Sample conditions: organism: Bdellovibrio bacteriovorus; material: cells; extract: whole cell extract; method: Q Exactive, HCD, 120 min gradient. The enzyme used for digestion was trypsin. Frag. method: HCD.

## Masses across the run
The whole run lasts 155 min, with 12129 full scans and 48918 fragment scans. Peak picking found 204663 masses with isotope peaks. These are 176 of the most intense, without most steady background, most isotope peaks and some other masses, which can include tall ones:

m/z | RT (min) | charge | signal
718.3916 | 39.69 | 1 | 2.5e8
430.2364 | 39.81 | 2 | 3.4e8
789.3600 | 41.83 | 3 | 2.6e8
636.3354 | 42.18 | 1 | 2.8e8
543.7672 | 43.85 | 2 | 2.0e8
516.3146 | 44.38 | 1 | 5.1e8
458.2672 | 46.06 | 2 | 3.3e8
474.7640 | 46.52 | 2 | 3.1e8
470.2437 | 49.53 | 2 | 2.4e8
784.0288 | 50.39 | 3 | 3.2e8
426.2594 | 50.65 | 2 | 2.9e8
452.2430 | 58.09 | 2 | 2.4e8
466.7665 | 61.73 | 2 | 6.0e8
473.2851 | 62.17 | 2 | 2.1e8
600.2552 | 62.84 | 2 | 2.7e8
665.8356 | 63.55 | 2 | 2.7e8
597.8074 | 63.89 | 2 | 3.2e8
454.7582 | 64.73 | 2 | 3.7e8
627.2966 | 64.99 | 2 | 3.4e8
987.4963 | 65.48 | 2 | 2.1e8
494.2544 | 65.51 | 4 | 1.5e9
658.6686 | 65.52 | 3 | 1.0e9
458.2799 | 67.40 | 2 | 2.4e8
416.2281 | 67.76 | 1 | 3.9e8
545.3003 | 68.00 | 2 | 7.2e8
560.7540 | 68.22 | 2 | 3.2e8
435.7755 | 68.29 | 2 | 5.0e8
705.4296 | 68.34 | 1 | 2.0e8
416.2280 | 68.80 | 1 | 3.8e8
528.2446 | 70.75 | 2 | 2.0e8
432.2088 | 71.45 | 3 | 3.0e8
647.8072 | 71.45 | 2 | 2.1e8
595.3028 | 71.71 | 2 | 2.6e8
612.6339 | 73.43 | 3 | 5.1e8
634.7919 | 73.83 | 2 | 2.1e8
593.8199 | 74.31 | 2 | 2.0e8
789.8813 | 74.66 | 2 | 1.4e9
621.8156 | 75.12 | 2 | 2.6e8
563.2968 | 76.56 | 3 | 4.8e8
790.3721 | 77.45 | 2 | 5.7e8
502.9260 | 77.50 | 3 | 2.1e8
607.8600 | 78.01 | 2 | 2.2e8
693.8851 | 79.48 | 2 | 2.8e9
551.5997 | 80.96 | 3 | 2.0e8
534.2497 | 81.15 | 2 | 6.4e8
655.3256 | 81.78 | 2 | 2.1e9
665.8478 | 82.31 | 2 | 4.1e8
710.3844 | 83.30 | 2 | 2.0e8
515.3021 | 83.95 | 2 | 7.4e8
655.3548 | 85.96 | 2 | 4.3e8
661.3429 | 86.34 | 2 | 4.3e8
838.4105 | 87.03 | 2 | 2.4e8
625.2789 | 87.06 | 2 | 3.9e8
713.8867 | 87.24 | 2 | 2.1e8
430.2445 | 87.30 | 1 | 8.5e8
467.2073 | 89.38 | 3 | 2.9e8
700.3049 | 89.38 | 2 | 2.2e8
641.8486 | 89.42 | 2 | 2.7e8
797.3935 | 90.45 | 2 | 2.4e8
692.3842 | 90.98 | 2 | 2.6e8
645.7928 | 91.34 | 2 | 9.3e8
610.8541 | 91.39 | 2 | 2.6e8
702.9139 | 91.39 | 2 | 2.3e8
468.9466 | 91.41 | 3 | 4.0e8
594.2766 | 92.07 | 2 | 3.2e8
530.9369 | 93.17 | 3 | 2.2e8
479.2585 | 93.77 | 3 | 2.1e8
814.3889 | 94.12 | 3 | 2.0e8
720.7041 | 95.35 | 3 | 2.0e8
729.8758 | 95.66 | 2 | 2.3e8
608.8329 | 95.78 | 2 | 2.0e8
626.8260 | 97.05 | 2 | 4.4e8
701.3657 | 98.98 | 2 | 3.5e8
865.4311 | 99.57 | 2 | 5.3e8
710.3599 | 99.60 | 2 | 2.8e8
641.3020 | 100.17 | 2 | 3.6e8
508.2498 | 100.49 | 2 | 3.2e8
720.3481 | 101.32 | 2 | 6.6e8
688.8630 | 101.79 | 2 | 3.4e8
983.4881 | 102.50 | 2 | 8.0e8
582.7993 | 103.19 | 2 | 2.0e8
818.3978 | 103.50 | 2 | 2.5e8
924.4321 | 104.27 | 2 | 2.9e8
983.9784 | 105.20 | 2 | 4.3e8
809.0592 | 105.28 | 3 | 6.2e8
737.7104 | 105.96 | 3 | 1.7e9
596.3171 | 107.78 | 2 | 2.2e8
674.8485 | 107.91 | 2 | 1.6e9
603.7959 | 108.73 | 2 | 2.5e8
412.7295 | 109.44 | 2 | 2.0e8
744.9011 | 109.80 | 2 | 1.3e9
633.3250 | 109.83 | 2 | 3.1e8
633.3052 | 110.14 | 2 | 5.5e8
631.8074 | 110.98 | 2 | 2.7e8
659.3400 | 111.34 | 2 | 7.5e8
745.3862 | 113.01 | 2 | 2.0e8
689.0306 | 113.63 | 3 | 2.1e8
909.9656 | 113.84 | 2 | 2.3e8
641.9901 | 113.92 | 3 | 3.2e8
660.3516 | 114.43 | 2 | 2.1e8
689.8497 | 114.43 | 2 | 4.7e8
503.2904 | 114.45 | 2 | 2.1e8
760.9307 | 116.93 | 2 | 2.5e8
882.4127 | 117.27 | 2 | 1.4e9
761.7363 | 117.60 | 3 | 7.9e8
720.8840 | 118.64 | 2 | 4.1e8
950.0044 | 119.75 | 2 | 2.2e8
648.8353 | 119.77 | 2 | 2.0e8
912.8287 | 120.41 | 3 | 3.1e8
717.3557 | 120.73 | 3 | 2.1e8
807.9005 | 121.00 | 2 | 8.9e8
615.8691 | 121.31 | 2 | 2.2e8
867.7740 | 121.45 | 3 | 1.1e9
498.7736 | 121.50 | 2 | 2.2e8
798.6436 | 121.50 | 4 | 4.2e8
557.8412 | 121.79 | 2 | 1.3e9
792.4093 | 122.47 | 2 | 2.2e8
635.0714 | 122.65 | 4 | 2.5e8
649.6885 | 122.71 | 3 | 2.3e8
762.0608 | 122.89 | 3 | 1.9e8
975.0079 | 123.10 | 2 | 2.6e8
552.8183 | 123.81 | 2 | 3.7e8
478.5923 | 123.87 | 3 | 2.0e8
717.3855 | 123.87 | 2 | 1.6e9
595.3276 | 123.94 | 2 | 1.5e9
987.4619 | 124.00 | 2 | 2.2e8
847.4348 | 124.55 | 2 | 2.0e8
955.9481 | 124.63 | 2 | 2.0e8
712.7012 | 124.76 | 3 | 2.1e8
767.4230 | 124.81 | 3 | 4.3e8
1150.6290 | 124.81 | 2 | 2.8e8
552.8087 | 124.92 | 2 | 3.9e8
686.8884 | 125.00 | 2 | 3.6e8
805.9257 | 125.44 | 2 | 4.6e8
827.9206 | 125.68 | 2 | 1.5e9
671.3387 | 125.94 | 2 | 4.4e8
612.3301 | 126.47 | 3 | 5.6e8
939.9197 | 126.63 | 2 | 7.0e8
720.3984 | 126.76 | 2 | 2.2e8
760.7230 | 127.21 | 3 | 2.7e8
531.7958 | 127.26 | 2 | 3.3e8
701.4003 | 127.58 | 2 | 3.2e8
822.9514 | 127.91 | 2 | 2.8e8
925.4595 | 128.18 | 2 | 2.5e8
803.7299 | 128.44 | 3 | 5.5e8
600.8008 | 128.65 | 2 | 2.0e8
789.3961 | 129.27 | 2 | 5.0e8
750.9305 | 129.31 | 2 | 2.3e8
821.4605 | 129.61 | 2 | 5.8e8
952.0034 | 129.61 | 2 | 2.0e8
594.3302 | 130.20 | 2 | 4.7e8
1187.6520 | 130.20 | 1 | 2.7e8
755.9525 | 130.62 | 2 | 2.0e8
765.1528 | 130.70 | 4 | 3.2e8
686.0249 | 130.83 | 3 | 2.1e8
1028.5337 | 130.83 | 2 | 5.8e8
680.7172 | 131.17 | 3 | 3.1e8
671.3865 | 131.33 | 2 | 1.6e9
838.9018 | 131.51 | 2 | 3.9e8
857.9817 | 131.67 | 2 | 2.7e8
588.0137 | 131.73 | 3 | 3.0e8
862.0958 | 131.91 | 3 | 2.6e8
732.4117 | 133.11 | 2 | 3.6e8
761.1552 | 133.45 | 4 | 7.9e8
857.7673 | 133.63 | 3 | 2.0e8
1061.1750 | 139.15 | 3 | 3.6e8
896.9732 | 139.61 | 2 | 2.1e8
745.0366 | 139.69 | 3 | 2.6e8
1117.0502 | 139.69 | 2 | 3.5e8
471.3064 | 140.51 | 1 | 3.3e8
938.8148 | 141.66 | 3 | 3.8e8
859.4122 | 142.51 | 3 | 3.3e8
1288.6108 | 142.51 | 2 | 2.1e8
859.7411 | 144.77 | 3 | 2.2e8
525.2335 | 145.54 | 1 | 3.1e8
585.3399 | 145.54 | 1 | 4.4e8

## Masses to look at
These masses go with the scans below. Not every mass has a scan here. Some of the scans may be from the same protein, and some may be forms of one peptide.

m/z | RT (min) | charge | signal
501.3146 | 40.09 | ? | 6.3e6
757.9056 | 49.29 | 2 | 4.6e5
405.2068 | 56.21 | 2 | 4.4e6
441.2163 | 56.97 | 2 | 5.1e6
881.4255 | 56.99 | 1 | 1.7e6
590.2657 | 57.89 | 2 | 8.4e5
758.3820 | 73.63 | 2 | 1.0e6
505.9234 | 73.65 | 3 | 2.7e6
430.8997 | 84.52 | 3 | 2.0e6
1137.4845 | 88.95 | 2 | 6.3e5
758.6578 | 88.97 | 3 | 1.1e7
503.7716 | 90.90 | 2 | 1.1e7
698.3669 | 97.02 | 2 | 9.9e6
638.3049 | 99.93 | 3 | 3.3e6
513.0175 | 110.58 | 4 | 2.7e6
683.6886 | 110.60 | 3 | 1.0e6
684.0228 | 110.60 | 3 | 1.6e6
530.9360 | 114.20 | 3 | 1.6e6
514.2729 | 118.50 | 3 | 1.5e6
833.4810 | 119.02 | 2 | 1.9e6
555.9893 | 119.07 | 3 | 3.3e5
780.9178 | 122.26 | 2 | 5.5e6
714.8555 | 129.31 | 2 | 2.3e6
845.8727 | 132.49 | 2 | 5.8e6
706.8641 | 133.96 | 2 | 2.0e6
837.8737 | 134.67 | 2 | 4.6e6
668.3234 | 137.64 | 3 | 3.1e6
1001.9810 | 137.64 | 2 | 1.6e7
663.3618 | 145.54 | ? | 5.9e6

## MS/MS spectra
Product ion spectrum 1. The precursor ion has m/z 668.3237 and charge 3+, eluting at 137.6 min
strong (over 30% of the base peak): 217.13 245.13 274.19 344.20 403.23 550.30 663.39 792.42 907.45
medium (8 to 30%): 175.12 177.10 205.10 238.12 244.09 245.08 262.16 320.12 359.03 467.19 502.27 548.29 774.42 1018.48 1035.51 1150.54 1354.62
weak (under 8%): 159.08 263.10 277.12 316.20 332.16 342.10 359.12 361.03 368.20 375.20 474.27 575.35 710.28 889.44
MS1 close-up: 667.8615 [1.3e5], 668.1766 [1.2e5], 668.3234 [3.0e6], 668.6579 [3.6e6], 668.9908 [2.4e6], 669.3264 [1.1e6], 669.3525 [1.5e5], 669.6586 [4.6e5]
Best candidate: ASPFVFGFDQDELFEVR
Match probability: 99%
Protein: Uncharacterized protein (Bd0857, Q6MPJ6)
Annotated peaks:
- y(1), 175.12
- y(2), 274.19
- y(3), 403.23
- y(4), 550.30
- y(5), 663.39
- y(6), 792.42
- y(7), 907.45
- y(8), 1035.51
- y(9), 1150.54
- y(11), 1354.62
- b(2), 159.08
- b(5), 502.27
- y(6)-H2O, 774.42
- y(7)-H2O, 889.44
- y(8)-NH3, 1018.48
- b(3)-H2O, 238.12
- a(5), 474.27
- internal FG-CO, 177.10
- internal FG, 205.10
- internal PF-CO, 217.13
- internal DQ, 244.09
- internal DE, 245.08
- internal PF, 245.13
- internal FD, 263.10
- internal FE, 277.12
- internal GFD, 320.12
- internal SPF, 332.16
- internal PFV, 344.20
- internal DQD, 359.12
- internal FGFD, 467.19
- internal PFVFG, 548.29

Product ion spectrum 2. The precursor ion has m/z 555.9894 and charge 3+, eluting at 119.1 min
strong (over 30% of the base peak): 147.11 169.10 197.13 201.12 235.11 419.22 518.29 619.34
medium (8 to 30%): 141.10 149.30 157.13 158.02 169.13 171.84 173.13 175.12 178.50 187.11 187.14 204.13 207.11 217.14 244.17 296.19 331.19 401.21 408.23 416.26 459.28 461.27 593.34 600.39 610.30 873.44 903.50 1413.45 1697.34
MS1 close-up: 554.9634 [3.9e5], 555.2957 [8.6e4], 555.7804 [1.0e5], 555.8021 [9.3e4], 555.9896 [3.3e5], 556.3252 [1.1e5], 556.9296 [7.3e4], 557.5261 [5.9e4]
Best candidate: APVPVVSIGNLTVGGTGK
Match probability: 90%
Protein: Tetraacyldisaccharide 4'-kinase (lpxK, Q6MMX4)
Annotated peaks:
- y(1), 147.11
- y(2), 204.13
- y(5), 419.22
- y(6), 518.29
- y(7), 619.34
- b(2), 169.10
- y(2)-NH3, 187.11
- y(5)-H2O, 401.21
- a(2), 141.10
- internal PV-CO, 169.13
- internal SI-CO, 173.13
- internal PV, 197.13
- internal SI, 201.12
- internal VPV, 296.19

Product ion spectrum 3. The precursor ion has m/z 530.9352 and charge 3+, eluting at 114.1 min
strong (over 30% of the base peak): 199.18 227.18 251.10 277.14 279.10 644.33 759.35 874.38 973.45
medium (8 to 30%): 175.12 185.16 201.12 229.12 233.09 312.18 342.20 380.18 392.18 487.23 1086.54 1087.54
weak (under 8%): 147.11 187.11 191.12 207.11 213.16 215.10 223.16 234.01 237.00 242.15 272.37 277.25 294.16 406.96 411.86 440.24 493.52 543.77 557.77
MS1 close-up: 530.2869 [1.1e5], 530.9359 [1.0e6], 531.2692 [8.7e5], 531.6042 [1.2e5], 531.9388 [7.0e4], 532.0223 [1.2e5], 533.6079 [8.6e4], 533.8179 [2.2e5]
Best candidate: YDLLIVDDGFQHR
Match probability: 99%
Protein: Tetraacyldisaccharide 4'-kinase (lpxK, Q6MMX4)
Annotated peaks:
- y(1), 175.12
- y(2), 312.18
- y(3), 440.24
- y(4)(2+), 294.16
- y(5), 644.33
- y(6), 759.35
- y(6)(2+), 380.18
- y(7), 874.38
- y(8), 973.45
- y(8)(2+), 487.23
- y(9), 1086.54
- y(9)(2+), 543.77
- b(2), 279.10
- b(3), 392.18
- a(2), 251.10
- internal IV-CO, 185.16
- internal VD-CO, 187.11
- internal LL-CO, 199.18
- internal DL-CO, 201.12
- internal IV, 213.16
- internal VD, 215.10
- internal LL, 227.18
- internal DL, 229.12
- internal DLL, 342.20
- y(9)+i, 1087.54

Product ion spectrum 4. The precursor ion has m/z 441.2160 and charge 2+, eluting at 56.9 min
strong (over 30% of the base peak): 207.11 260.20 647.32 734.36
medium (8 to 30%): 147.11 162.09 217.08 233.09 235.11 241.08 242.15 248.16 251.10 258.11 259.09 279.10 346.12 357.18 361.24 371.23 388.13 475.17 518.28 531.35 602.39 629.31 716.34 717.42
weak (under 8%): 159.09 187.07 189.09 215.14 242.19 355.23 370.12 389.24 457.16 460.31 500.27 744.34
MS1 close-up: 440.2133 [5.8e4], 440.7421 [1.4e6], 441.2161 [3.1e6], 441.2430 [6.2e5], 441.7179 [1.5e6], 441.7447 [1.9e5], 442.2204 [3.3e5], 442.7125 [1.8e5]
Best candidate: FSEEELK
Match probability: 99%
Protein: Uncharacterized protein (Bd0857, Q6MPJ6)
Annotated peaks:
- y(1), 147.11
- y(2), 260.20
- y(3), 389.24
- y(4), 518.28
- y(5), 647.32
- y(6), 734.36
- b(2), 235.11
- y(2)-H2O, 242.19
- y(3)-H2O, 371.23
- y(4)-H2O, 500.27
- y(5)-H2O, 629.31
- y(6)-H2O, 716.34
- a(2), 207.11
- internal SE-CO, 189.09
- internal SE, 217.08
- internal EE-H2O, 241.08
- internal EE, 259.09
- internal SEE, 346.12
- internal EEE-H2O, 370.12
- internal EEE, 388.13
- internal SEEE, 475.17
Probable second peptide in the scan: YDAAVITK, 2+, precursor 440.74. Ions: y(2) 248.16, b(2) 279.10, y(3) 361.24, y(4) 460.31, y(5) 531.35, y(6) 602.39

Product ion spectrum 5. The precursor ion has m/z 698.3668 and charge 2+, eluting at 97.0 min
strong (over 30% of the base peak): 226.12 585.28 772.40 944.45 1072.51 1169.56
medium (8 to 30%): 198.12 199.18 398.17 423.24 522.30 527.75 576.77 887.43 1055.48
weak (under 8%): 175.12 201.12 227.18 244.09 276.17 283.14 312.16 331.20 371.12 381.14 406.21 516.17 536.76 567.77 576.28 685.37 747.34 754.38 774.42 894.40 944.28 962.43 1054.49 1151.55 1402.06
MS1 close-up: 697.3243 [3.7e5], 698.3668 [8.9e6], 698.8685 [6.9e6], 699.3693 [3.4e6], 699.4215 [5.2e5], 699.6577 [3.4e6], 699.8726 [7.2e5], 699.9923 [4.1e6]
Best candidate: LIPQGDSYVFTR
Match probability: 99%
Protein: Uncharacterized protein (Bd0857, Q6MPJ6)
Annotated peaks:
- y(1), 175.12
- y(2), 276.17
- y(3), 423.24
- y(4), 522.30
- y(5), 685.37
- y(6), 772.40
- y(7), 887.43
- y(8), 944.45
- y(9), 1072.51
- y(9)(2+), 536.76
- y(10), 1169.56
- y(10)(2+), 585.28
- b(2), 227.18
- y(3)-NH3, 406.21
- y(6)-H2O, 754.38
- y(9)-H2O, 1054.49
- y(9)-NH3, 1055.48
- y(9)-H2O(2+), 527.75
- y(10)-H2O, 1151.55
- y(10)-H2O(2+), 576.28
- y(10)-NH3(2+), 576.77
- a(2), 199.18
- internal PQ-CO, 198.12
- internal PQ, 226.12
- internal PQG, 283.14
- internal PQGD, 398.17

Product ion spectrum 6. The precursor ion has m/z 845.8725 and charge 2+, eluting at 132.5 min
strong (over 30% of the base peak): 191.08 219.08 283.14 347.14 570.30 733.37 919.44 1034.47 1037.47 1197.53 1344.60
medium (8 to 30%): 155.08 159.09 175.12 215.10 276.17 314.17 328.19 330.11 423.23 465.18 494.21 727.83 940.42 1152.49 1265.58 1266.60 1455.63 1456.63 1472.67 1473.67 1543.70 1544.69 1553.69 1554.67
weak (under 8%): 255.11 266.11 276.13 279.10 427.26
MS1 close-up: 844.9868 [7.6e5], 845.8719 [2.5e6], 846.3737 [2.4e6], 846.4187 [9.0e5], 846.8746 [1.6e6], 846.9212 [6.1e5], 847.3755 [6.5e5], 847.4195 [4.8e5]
Best candidate: M[Oxidation]AQFYDWYFFTR
Match probability: 99%
Protein: Uncharacterized protein (Bd0857, Q6MPJ6)
Annotated peaks:
- y(1), 175.12
- y(2), 276.17
- y(3), 423.23
- y(4), 570.30
- y(5), 733.37
- y(6), 919.44
- y(7), 1034.47
- y(8), 1197.53
- y(9), 1344.60
- y(10), 1472.67
- y(11), 1543.70
- b(2), 219.08
- b(3), 347.14
- b(4), 494.21
- y(10)-NH3, 1455.63
- y(10)-H2O(2+), 727.83
- b(2)-CH4SO, 155.08
- b(3)-CH4SO, 283.14
- b(3)-NH3, 330.11
- a(2), 191.08
- internal QF, 276.13
- internal YD, 279.10
- imm(W), 159.09
- y(10)-NH3+i, 1456.63
- y(10)+i, 1473.67

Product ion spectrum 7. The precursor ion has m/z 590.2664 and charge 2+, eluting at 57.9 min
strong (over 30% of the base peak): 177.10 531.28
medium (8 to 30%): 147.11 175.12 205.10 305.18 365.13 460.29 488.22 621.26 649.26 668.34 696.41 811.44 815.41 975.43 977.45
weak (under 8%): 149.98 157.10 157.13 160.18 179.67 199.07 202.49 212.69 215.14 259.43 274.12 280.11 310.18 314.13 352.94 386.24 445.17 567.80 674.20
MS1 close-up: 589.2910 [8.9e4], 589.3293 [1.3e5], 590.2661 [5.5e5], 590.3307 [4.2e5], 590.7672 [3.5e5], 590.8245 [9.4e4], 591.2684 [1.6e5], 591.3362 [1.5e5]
Best candidate: GFC[Carbamidomethyl]FHPESAK
Match probability: 99%
Protein: Uncharacterized protein (Bd0857, Q6MPJ6)
Annotated peaks:
- y(1), 147.11
- y(3), 305.18
- y(5), 531.28
- y(6), 668.34
- y(7), 815.41
- y(8), 975.43
- y(8)(2+), 488.22
- b(2), 205.10
- b(3), 365.13
- a(2), 177.10
- internal PES, 314.13
- internal C[Carbamidomethyl]FH, 445.17

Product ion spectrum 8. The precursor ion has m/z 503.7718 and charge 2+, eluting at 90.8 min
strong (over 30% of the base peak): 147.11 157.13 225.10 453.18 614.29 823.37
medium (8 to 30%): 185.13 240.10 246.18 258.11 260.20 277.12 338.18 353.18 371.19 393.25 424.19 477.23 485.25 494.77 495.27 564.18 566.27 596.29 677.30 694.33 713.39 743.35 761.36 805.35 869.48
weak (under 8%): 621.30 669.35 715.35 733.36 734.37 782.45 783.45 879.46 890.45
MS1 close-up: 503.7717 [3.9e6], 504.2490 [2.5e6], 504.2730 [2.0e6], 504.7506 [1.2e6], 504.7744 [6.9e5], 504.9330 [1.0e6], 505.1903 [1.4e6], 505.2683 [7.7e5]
Best candidate: HSIFEFVK
Match probability: 99%
Protein: Uncharacterized protein (Bd0857, Q6MPJ6)
Annotated peaks:
- y(1), 147.11
- y(2), 246.18
- y(3), 393.25
- y(5), 669.35
- y(6), 782.45
- y(7), 869.48
- b(2), 225.10
- b(3), 338.18
- b(4), 485.25
- b(5), 614.29
- b(6), 761.36
- b(6)-H2O, 743.35
- a(6), 733.36
- parent-H2O(2+), 494.77
- internal FEF, 424.19
- internal SIFE, 477.23
- parent-H2O(2+)+i, 495.27

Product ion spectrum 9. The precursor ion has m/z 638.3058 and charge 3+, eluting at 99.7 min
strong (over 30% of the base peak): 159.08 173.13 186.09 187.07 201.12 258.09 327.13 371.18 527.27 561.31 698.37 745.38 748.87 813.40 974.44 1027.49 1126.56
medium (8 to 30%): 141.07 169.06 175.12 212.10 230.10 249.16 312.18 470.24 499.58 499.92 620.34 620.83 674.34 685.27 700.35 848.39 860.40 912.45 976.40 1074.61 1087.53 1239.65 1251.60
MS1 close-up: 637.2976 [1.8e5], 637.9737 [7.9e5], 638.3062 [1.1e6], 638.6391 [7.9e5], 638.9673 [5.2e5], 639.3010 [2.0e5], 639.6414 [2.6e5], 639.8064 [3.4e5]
Best candidate: ADASAPC[Carbamidomethyl]LVDVDHPFAAR picked at isotope +1
Match probability: 99%
Protein: Tetraacyldisaccharide 4'-kinase (lpxK, Q6MMX4)
Annotated peaks:
- y(1), 175.12
- y(5), 561.31
- y(6), 698.37
- y(7), 813.40
- y(8), 912.45
- y(9), 1027.49
- y(10), 1126.56
- y(11), 1239.65
- y(11)(2+), 620.34
- y(12)(2+), 700.35
- y(13)(2+), 748.87
- b(2), 187.07
- b(2)-H2O, 169.06
- b(4)-H2O, 327.13
- b(17)-H2O(2+), 860.40
- a(2), 159.08
- internal PC[Carbamidomethyl]-CO, 230.10
- internal PC[Carbamidomethyl], 258.09
- internal PC[Carbamidomethyl]L, 371.18
- internal PC[Carbamidomethyl]LV, 470.24

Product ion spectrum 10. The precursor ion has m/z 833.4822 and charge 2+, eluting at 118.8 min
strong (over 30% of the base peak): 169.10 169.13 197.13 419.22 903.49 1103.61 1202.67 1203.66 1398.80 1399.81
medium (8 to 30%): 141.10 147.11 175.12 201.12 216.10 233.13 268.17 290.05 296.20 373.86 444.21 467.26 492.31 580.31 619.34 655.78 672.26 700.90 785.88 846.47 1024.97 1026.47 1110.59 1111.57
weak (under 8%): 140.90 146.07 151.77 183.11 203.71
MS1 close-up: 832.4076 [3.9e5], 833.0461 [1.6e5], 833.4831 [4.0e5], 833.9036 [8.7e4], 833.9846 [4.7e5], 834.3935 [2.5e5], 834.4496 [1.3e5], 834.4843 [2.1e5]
The same neutral mass as scan 2, in a different charge state and at about the same time. The peaks in common include scan 2's b(2), y(1), y(5) and y(7).
Best candidate: APVPVVSIGNLTVGGTGK
Match probability: 99%
Protein: Tetraacyldisaccharide 4'-kinase (lpxK, Q6MMX4)
Annotated peaks:
- y(1), 147.11
- y(5), 419.22
- y(7), 619.34
- y(9), 846.47
- y(10), 903.49
- y(12), 1103.61
- y(13), 1202.67
- y(15), 1398.80
- b(2), 169.10
- b(3), 268.17
- a(2), 141.10
- internal PV-CO, 169.13
- internal SI-H2O, 183.11
- internal PV, 197.13
- internal SI, 201.12
- internal GGT, 216.10
- internal VPV, 296.20
- y(15)+i, 1399.81

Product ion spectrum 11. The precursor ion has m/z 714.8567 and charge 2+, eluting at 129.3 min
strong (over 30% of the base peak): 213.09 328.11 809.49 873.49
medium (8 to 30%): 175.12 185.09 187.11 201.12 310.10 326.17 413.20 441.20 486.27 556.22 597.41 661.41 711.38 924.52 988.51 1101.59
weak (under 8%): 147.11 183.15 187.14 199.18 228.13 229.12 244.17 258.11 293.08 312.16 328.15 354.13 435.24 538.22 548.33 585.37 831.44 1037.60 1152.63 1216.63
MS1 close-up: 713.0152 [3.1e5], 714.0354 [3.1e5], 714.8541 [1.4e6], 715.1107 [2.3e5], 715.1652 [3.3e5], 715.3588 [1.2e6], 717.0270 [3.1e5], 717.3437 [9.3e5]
Best candidate: DPDLDPDLLM[Oxidation]LR
Match probability: 99%
Protein: Uncharacterized protein (Bd0857, Q6MPJ6)
Annotated peaks:
- y(1), 175.12
- y(3), 435.24
- y(4), 548.33
- y(5), 661.41
- y(7), 873.49
- y(8), 988.51
- y(9), 1101.59
- y(10), 1216.63
- b(2), 213.09
- b(3), 328.11
- b(4), 441.20
- b(5), 556.22
- y(5)-CH4SO, 597.41
- y(7)-CH4SO, 809.49
- y(8)-CH4SO, 924.52
- y(9)-CH4SO, 1037.60
- b(3)-H2O, 310.10
- b(5)-H2O, 538.22
- a(2), 185.09
- a(4), 413.20
- internal DL-CO, 201.12
- internal DL, 229.12
- internal PDL, 326.17

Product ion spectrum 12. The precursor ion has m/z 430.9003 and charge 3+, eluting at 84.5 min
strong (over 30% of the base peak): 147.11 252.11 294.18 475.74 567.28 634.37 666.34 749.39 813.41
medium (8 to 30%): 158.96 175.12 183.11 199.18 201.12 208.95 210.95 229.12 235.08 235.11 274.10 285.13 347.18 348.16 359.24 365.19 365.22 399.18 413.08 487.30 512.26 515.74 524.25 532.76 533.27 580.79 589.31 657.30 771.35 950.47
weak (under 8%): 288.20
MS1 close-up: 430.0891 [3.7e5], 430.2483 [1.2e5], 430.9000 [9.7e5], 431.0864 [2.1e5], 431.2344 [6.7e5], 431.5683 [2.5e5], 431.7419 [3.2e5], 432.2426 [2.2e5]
Best candidate: ILNHFVSDAFK
Match probability: 99%
Protein: Uncharacterized protein (Bd0857, Q6MPJ6)
Annotated peaks:
- y(1), 147.11
- y(2), 294.18
- y(3), 365.22
- y(3)(2+), 183.11
- y(5), 567.28
- y(6), 666.34
- y(7), 813.41
- y(8), 950.47
- y(8)(2+), 475.74
- y(9)(2+), 532.76
- y(10)(2+), 589.31
- y(9)-NH3(2+), 524.25
- y(10)-NH3(2+), 580.79
- a(2), 199.18
- internal NH, 252.11
- internal SDA, 274.10
- internal HF, 285.13
- internal NHF, 399.18
- internal LNHF, 512.26
- y(9)(2+)+i, 533.27
Probable second peptide in the scan: IDFQAIR, 2+, precursor 431.74. Ions: y(1) 175.12, b(2) 229.12, y(2) 288.20, y(3) 359.24, y(4) 487.30, y(5) 634.37, y(6) 749.39

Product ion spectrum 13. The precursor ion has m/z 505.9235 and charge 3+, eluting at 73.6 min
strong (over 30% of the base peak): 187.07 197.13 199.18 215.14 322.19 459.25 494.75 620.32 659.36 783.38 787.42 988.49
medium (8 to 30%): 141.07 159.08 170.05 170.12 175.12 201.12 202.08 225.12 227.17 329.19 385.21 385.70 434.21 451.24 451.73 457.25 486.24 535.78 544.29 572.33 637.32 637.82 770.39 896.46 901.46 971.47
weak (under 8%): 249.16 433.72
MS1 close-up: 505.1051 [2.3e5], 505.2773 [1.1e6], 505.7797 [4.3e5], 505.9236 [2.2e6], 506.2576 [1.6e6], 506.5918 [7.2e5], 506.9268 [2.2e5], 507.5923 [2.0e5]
Best candidate: EIGEVSNQSLHFR
Match probability: 99%
Protein: Tetraacyldisaccharide 4'-kinase (lpxK, Q6MMX4)
Annotated peaks:
- y(1), 175.12
- y(2), 322.19
- y(3), 459.25
- y(4), 572.33
- y(5), 659.36
- y(6), 787.42
- y(7), 901.46
- y(7)(2+), 451.24
- y(8), 988.49
- y(8)(2+), 494.75
- y(9)(2+), 544.29
- y(11)(2+), 637.32
- y(6)-NH3, 770.39
- y(6)-H2O(2+), 385.21
- y(6)-NH3(2+), 385.70
- y(8)-NH3, 971.47
- y(8)-NH3(2+), 486.24
- b(2)-H2O, 225.12
- a(2), 215.14
- internal GE-CO, 159.08
- internal GE, 187.07
- internal SL, 201.12
- internal SN, 202.08
- y(11)(2+)+i, 637.82
Probable second peptide in the scan: ILYYQGPR, 2+, precursor 505.28. Ions: b(2) 227.17, y(3) 329.19, y(4) 457.25, y(5) 620.32, y(6) 783.38, y(7) 896.46

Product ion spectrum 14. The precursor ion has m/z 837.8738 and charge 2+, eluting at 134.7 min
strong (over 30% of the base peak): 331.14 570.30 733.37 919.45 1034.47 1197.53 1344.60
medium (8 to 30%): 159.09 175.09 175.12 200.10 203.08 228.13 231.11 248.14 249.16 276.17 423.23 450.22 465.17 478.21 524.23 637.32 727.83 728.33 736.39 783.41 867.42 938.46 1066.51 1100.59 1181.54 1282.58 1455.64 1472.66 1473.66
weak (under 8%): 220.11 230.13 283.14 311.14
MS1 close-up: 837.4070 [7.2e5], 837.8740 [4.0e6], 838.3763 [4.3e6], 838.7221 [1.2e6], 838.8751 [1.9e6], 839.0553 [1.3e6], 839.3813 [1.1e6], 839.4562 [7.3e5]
Relative to scan 6, this peptide measures about 16.00 Da lighter. Recurring here: scan 6's y(3), y(4), y(5), y(6), y(7), y(8), y(9) and y(10). Shifted by that mass: scan 6's b(2) to 203.08, b(3) to 331.14, b(4) to 478.21.
Best candidate: MAQFYDWYFFTR
Match probability: 99%
Protein: Uncharacterized protein (Bd0857, Q6MPJ6)
Annotated peaks:
- y(1), 175.12
- y(2), 276.17
- y(3), 423.23
- y(4), 570.30
- y(5), 733.37
- y(6), 919.45
- y(7), 1034.47
- y(8), 1197.53
- y(9), 1344.60
- y(10), 1472.66
- b(2), 203.08
- b(3), 331.14
- b(4), 478.21
- y(10)-NH3, 1455.64
- y(10)-H2O(2+), 727.83
- y(10)-NH3(2+), 728.33
- a(2), 175.09
- a(4), 450.22
- internal AQ, 200.10
- internal FY-CO, 283.14
- internal FY, 311.14
- imm(W), 159.09
- y(10)+i, 1473.66

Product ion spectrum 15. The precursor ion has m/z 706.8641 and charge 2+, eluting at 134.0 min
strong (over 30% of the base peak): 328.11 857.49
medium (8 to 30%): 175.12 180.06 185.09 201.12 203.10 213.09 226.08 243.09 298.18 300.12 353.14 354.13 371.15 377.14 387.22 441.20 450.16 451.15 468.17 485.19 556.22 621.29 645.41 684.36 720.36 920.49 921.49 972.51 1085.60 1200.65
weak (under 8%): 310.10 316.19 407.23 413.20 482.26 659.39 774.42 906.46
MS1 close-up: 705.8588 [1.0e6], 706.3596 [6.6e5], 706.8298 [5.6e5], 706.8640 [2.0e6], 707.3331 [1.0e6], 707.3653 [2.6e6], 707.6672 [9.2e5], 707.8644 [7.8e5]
Relative to scan 11, this peptide measures about 15.99 Da lighter. Shared peaks include that scan's b(2), b(3), b(4), b(5) and y(1). Shifted by that mass: scan 11's y(5) to 645.41, y(7) to 857.49, y(8) to 972.51, y(9) to 1085.60.
Best candidate: DPDLDPDLLMLR
Match probability: 90%
Protein: Uncharacterized protein (Bd0857, Q6MPJ6)
Annotated peaks:
- y(1), 175.12
- y(5), 645.41
- y(7), 857.49
- y(8), 972.51
- y(9), 1085.60
- b(2), 213.09
- b(3), 328.11
- b(4), 441.20
- b(5), 556.22
- b(3)-H2O, 310.10
- a(2), 185.09
- a(3), 300.12
- a(4), 413.20

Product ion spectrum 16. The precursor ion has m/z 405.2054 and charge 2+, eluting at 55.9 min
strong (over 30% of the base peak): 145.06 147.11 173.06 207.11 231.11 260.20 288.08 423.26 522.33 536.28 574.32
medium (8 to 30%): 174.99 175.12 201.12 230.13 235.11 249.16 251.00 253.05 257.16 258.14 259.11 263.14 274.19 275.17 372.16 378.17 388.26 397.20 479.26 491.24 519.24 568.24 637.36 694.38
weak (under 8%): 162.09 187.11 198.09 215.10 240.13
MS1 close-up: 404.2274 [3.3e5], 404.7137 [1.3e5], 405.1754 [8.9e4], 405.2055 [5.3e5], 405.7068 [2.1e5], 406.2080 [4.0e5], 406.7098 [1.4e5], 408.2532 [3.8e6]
Best candidate: DGDVYIK
Match probability: 99%
Protein: Uncharacterized protein (Bd0857, Q6MPJ6)
Annotated peaks:
- y(1), 147.11
- y(2), 260.20
- y(3), 423.26
- y(4), 522.33
- y(5), 637.36
- y(6), 694.38
- b(2), 173.06
- b(3), 288.08
- a(2), 145.06
- internal DVY, 378.17

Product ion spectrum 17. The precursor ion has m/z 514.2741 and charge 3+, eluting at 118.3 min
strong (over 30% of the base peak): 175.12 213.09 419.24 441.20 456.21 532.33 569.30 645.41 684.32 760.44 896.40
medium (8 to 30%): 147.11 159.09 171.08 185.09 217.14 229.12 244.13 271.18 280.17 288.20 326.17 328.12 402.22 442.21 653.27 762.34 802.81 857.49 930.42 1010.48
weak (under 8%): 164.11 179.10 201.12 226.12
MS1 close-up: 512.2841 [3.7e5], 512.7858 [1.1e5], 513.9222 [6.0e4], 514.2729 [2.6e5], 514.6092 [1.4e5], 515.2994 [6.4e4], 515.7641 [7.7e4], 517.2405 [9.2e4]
Compared with scan 15, the neutral mass is about 128.09 Da heavier. Recurring here: that scan's y(1), y(5) and y(7). Shifted by that mass: scan 15's b(3) to 456.21 (b(4) here), b(4) to 569.30 (b(5) here), b(5) to 684.32 (b(6) here).
Best candidate: KDPDLDPDLLMLR
Match probability: 99%
Protein: Uncharacterized protein (Bd0857, Q6MPJ6)
Annotated peaks:
- y(1), 175.12
- y(2), 288.20
- y(3), 419.24
- y(4), 532.33
- y(5), 645.41
- y(6), 760.44
- y(7), 857.49
- b(2), 244.13
- b(4), 456.21
- b(5), 569.30
- b(6), 684.32
- b(8), 896.40
- y(2)-NH3, 271.18
- y(3)-NH3, 402.22
- b(2)-H2O, 226.12
- internal DP-CO, 185.09
- internal DL-CO, 201.12
- internal DP, 213.09
- internal DL, 229.12
- internal PDL, 326.17
- internal DPD, 328.12
- internal DPDL, 441.20

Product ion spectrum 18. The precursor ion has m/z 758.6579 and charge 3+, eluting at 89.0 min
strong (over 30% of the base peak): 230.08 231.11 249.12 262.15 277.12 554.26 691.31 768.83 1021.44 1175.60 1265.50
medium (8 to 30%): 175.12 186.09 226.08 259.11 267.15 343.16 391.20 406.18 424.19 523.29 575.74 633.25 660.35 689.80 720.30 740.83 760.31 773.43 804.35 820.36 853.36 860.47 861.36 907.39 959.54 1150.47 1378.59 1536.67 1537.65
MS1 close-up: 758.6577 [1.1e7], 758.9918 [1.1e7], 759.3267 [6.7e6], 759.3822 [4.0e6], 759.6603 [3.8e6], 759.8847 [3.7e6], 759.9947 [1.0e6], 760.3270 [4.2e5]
Best candidate: EFFENAGTLDENSEHYESR
Match probability: 99%
Protein: Uncharacterized protein (Bd0857, Q6MPJ6)
Annotated peaks:
- y(1), 175.12
- y(2), 262.15
- y(4), 554.26
- y(5), 691.31
- y(6), 820.36
- y(7), 907.39
- y(8), 1021.44
- y(9), 1150.47
- y(9)(2+), 575.74
- y(10), 1265.50
- y(10)(2+), 633.25
- y(11), 1378.59
- y(11)(2+), 689.80
- y(13), 1536.67
- y(13)(2+), 768.83
- y(14)(2+), 804.35
- b(2), 277.12
- b(3), 424.19
- y(13)-NH3(2+), 760.31
- b(2)-H2O, 259.11
- b(3)-H2O, 406.18
- b(6)-H2O, 720.30
- a(2), 249.12
- internal NA, 186.09
Probable second peptide in the scan: NDLSEVSLHTFAGK, 2+, precursor 759.38. Ions: b(2) 230.08, b(3) 343.16, y(5) 523.29, y(6) 660.35, y(7) 773.43, y(8) 860.47, y(11) 1175.60

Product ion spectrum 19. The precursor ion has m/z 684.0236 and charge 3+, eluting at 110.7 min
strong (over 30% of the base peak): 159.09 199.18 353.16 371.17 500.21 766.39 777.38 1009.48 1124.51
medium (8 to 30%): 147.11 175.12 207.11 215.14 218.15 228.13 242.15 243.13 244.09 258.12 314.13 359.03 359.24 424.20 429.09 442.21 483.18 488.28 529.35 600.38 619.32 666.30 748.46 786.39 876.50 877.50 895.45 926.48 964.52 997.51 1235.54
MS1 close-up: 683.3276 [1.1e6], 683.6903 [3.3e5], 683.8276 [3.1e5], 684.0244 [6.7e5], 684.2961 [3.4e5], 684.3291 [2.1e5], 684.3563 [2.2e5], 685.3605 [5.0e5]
Best candidate: ILNHFVSDAFKDELAMAK picked at isotope +1
Match probability: 85%
Protein: Uncharacterized protein (Bd0857, Q6MPJ6)
Annotated peaks:
- y(1), 147.11
- y(2), 218.15
- y(7), 777.38
- y(14)(2+), 786.39
- b(8), 926.48
- b(9), 997.51
- a(2), 199.18

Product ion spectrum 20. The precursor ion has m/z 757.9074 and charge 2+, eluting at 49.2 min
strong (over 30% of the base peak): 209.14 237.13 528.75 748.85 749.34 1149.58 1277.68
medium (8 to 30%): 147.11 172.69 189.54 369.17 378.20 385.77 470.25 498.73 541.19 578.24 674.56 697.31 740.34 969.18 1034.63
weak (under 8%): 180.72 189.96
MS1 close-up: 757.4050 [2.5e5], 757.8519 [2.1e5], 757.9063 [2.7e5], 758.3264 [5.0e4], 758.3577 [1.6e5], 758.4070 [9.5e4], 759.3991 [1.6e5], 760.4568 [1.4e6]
Best candidate: HVKPELIYSNEGK picked at isotope +1
Match probability: 80%
Protein: Uncharacterized protein (Bd0857, Q6MPJ6), if the peptide is right
Annotated peaks:
- y(1), 147.11
- y(6), 697.31
- y(10), 1149.58
- y(11), 1277.68
- b(2), 237.13
- a(2), 209.14

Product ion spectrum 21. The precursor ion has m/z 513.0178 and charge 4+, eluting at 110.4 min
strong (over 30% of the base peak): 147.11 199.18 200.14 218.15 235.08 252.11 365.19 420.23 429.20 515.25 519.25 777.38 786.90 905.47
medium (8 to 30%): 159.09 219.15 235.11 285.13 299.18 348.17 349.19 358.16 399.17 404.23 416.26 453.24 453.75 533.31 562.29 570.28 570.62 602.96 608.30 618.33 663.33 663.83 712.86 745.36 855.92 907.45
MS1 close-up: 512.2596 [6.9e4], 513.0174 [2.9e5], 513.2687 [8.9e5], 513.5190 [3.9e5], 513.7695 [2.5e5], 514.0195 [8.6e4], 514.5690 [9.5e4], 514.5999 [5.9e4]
Best candidate: ILNHFVSDAFKDELAMAK
Match probability: 99%
Protein: Uncharacterized protein (Bd0857, Q6MPJ6)
Annotated peaks:
- y(1), 147.11
- y(2), 218.15
- y(3), 349.19
- y(4), 420.23
- y(5), 533.31
- y(7), 777.38
- y(8), 905.47
- y(8)(2+), 453.24
- y(10)(2+), 562.29
- y(12)(2+), 663.33
- y(13)(2+), 712.86
- y(15)(3+), 570.28
- y(16)(3+), 608.30
- y(2)-H2O, 200.14
- b(16)-H2O(2+), 907.45
- a(2), 199.18
- internal NH, 252.11
- internal HF, 285.13
- internal DEL, 358.16
- internal LNH, 365.19
- internal NHF, 399.17
- internal DELA, 429.20
- y(8)(2+)+i, 453.75
- y(15)(3+)+i, 570.62

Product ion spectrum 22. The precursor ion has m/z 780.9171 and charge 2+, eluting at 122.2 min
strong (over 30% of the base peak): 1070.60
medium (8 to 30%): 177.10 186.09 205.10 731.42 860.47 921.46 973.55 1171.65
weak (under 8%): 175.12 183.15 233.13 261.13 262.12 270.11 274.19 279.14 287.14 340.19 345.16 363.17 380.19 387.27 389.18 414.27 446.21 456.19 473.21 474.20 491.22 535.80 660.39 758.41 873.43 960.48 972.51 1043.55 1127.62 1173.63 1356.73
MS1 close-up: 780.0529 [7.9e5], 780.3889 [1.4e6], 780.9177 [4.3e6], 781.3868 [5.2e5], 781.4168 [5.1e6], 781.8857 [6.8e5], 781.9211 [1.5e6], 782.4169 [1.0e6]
Best candidate: GFGQTPLEAC[Carbamidomethyl]LLVR
Match probability: 99%
Protein: Uncharacterized protein (Bd0857, Q6MPJ6)
Annotated peaks:
- y(1), 175.12
- y(2), 274.19
- y(3), 387.27
- y(5), 660.39
- y(6), 731.42
- y(7), 860.47
- y(8), 973.55
- y(9), 1070.60
- y(9)(2+), 535.80
- y(10), 1171.65
- y(12), 1356.73
- b(2), 205.10
- b(3), 262.12
- b(5), 491.22
- b(5)-H2O, 473.21
- b(5)-NH3, 474.20
- a(2), 177.10
- internal GQ, 186.09
- internal GQT, 287.14
- internal PLE, 340.19
- internal AC[Carbamidomethyl]L, 345.16

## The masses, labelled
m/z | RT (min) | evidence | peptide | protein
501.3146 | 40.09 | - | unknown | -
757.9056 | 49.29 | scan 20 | HVKPELIYSNEGK picked at isotope +1 (uncertain) | Uncharacterized protein (Q6MPJ6), if the peptide is right
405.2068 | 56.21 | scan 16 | DGDVYIK | Uncharacterized protein (Q6MPJ6)
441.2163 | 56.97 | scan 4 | FSEEELK | Uncharacterized protein (Q6MPJ6)
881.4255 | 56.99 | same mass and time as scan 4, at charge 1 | FSEEELK | Uncharacterized protein (Q6MPJ6)
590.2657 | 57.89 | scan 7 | GFC[Carbamidomethyl]FHPESAK | Uncharacterized protein (Q6MPJ6)
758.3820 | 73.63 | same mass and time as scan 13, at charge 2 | EIGEVSNQSLHFR | lpxK
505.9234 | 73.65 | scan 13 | EIGEVSNQSLHFR | lpxK
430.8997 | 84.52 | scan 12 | ILNHFVSDAFK | Uncharacterized protein (Q6MPJ6)
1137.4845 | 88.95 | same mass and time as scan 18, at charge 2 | EFFENAGTLDENSEHYESR | Uncharacterized protein (Q6MPJ6)
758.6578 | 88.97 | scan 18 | EFFENAGTLDENSEHYESR | Uncharacterized protein (Q6MPJ6)
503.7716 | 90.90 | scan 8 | HSIFEFVK | Uncharacterized protein (Q6MPJ6)
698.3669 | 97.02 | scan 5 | LIPQGDSYVFTR | Uncharacterized protein (Q6MPJ6)
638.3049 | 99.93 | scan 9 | ADASAPC[Carbamidomethyl]LVDVDHPFAAR picked at isotope +1 | lpxK
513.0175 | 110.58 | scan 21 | ILNHFVSDAFKDELAMAK | Uncharacterized protein (Q6MPJ6)
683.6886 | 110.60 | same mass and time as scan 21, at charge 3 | ILNHFVSDAFKDELAMAK | Uncharacterized protein (Q6MPJ6)
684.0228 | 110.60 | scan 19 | ILNHFVSDAFKDELAMAK picked at isotope +1 | Uncharacterized protein (Q6MPJ6)
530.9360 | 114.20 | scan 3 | YDLLIVDDGFQHR | lpxK
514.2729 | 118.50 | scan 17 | KDPDLDPDLLMLR | Uncharacterized protein (Q6MPJ6)
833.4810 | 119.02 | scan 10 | APVPVVSIGNLTVGGTGK | lpxK
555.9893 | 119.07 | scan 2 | APVPVVSIGNLTVGGTGK | lpxK
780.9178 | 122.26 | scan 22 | GFGQTPLEAC[Carbamidomethyl]LLVR | Uncharacterized protein (Q6MPJ6)
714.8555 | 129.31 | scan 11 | DPDLDPDLLM[Oxidation]LR | Uncharacterized protein (Q6MPJ6)
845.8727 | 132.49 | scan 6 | M[Oxidation]AQFYDWYFFTR | Uncharacterized protein (Q6MPJ6)
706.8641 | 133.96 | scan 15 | DPDLDPDLLMLR | Uncharacterized protein (Q6MPJ6)
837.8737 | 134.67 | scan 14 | MAQFYDWYFFTR | Uncharacterized protein (Q6MPJ6)
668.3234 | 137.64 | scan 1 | ASPFVFGFDQDELFEVR | Uncharacterized protein (Q6MPJ6)
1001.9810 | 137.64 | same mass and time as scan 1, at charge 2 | ASPFVFGFDQDELFEVR | Uncharacterized protein (Q6MPJ6)
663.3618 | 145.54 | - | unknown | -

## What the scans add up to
- Scans 1, 4, 5, 6, 7, 8, 11, 12, 14, 15, 16, 17, 18, 19, 21 and 22: 13 peptides of Uncharacterized protein (Bd0857, Q6MPJ6). These scans cover residues 11-28, 30-60, 64-77, 81-87, 97-104, 107-113, 132-170 and 182-194 of its 222 residues. Scan 20 may belong here too.
- Scans 2, 3, 9, 10 and 13: 4 peptides of Tetraacyldisaccharide 4'-kinase (lpxK, Q6MMX4). These scans cover residues 33-50, 77-94, 131-143 and 257-269 of its 339 residues.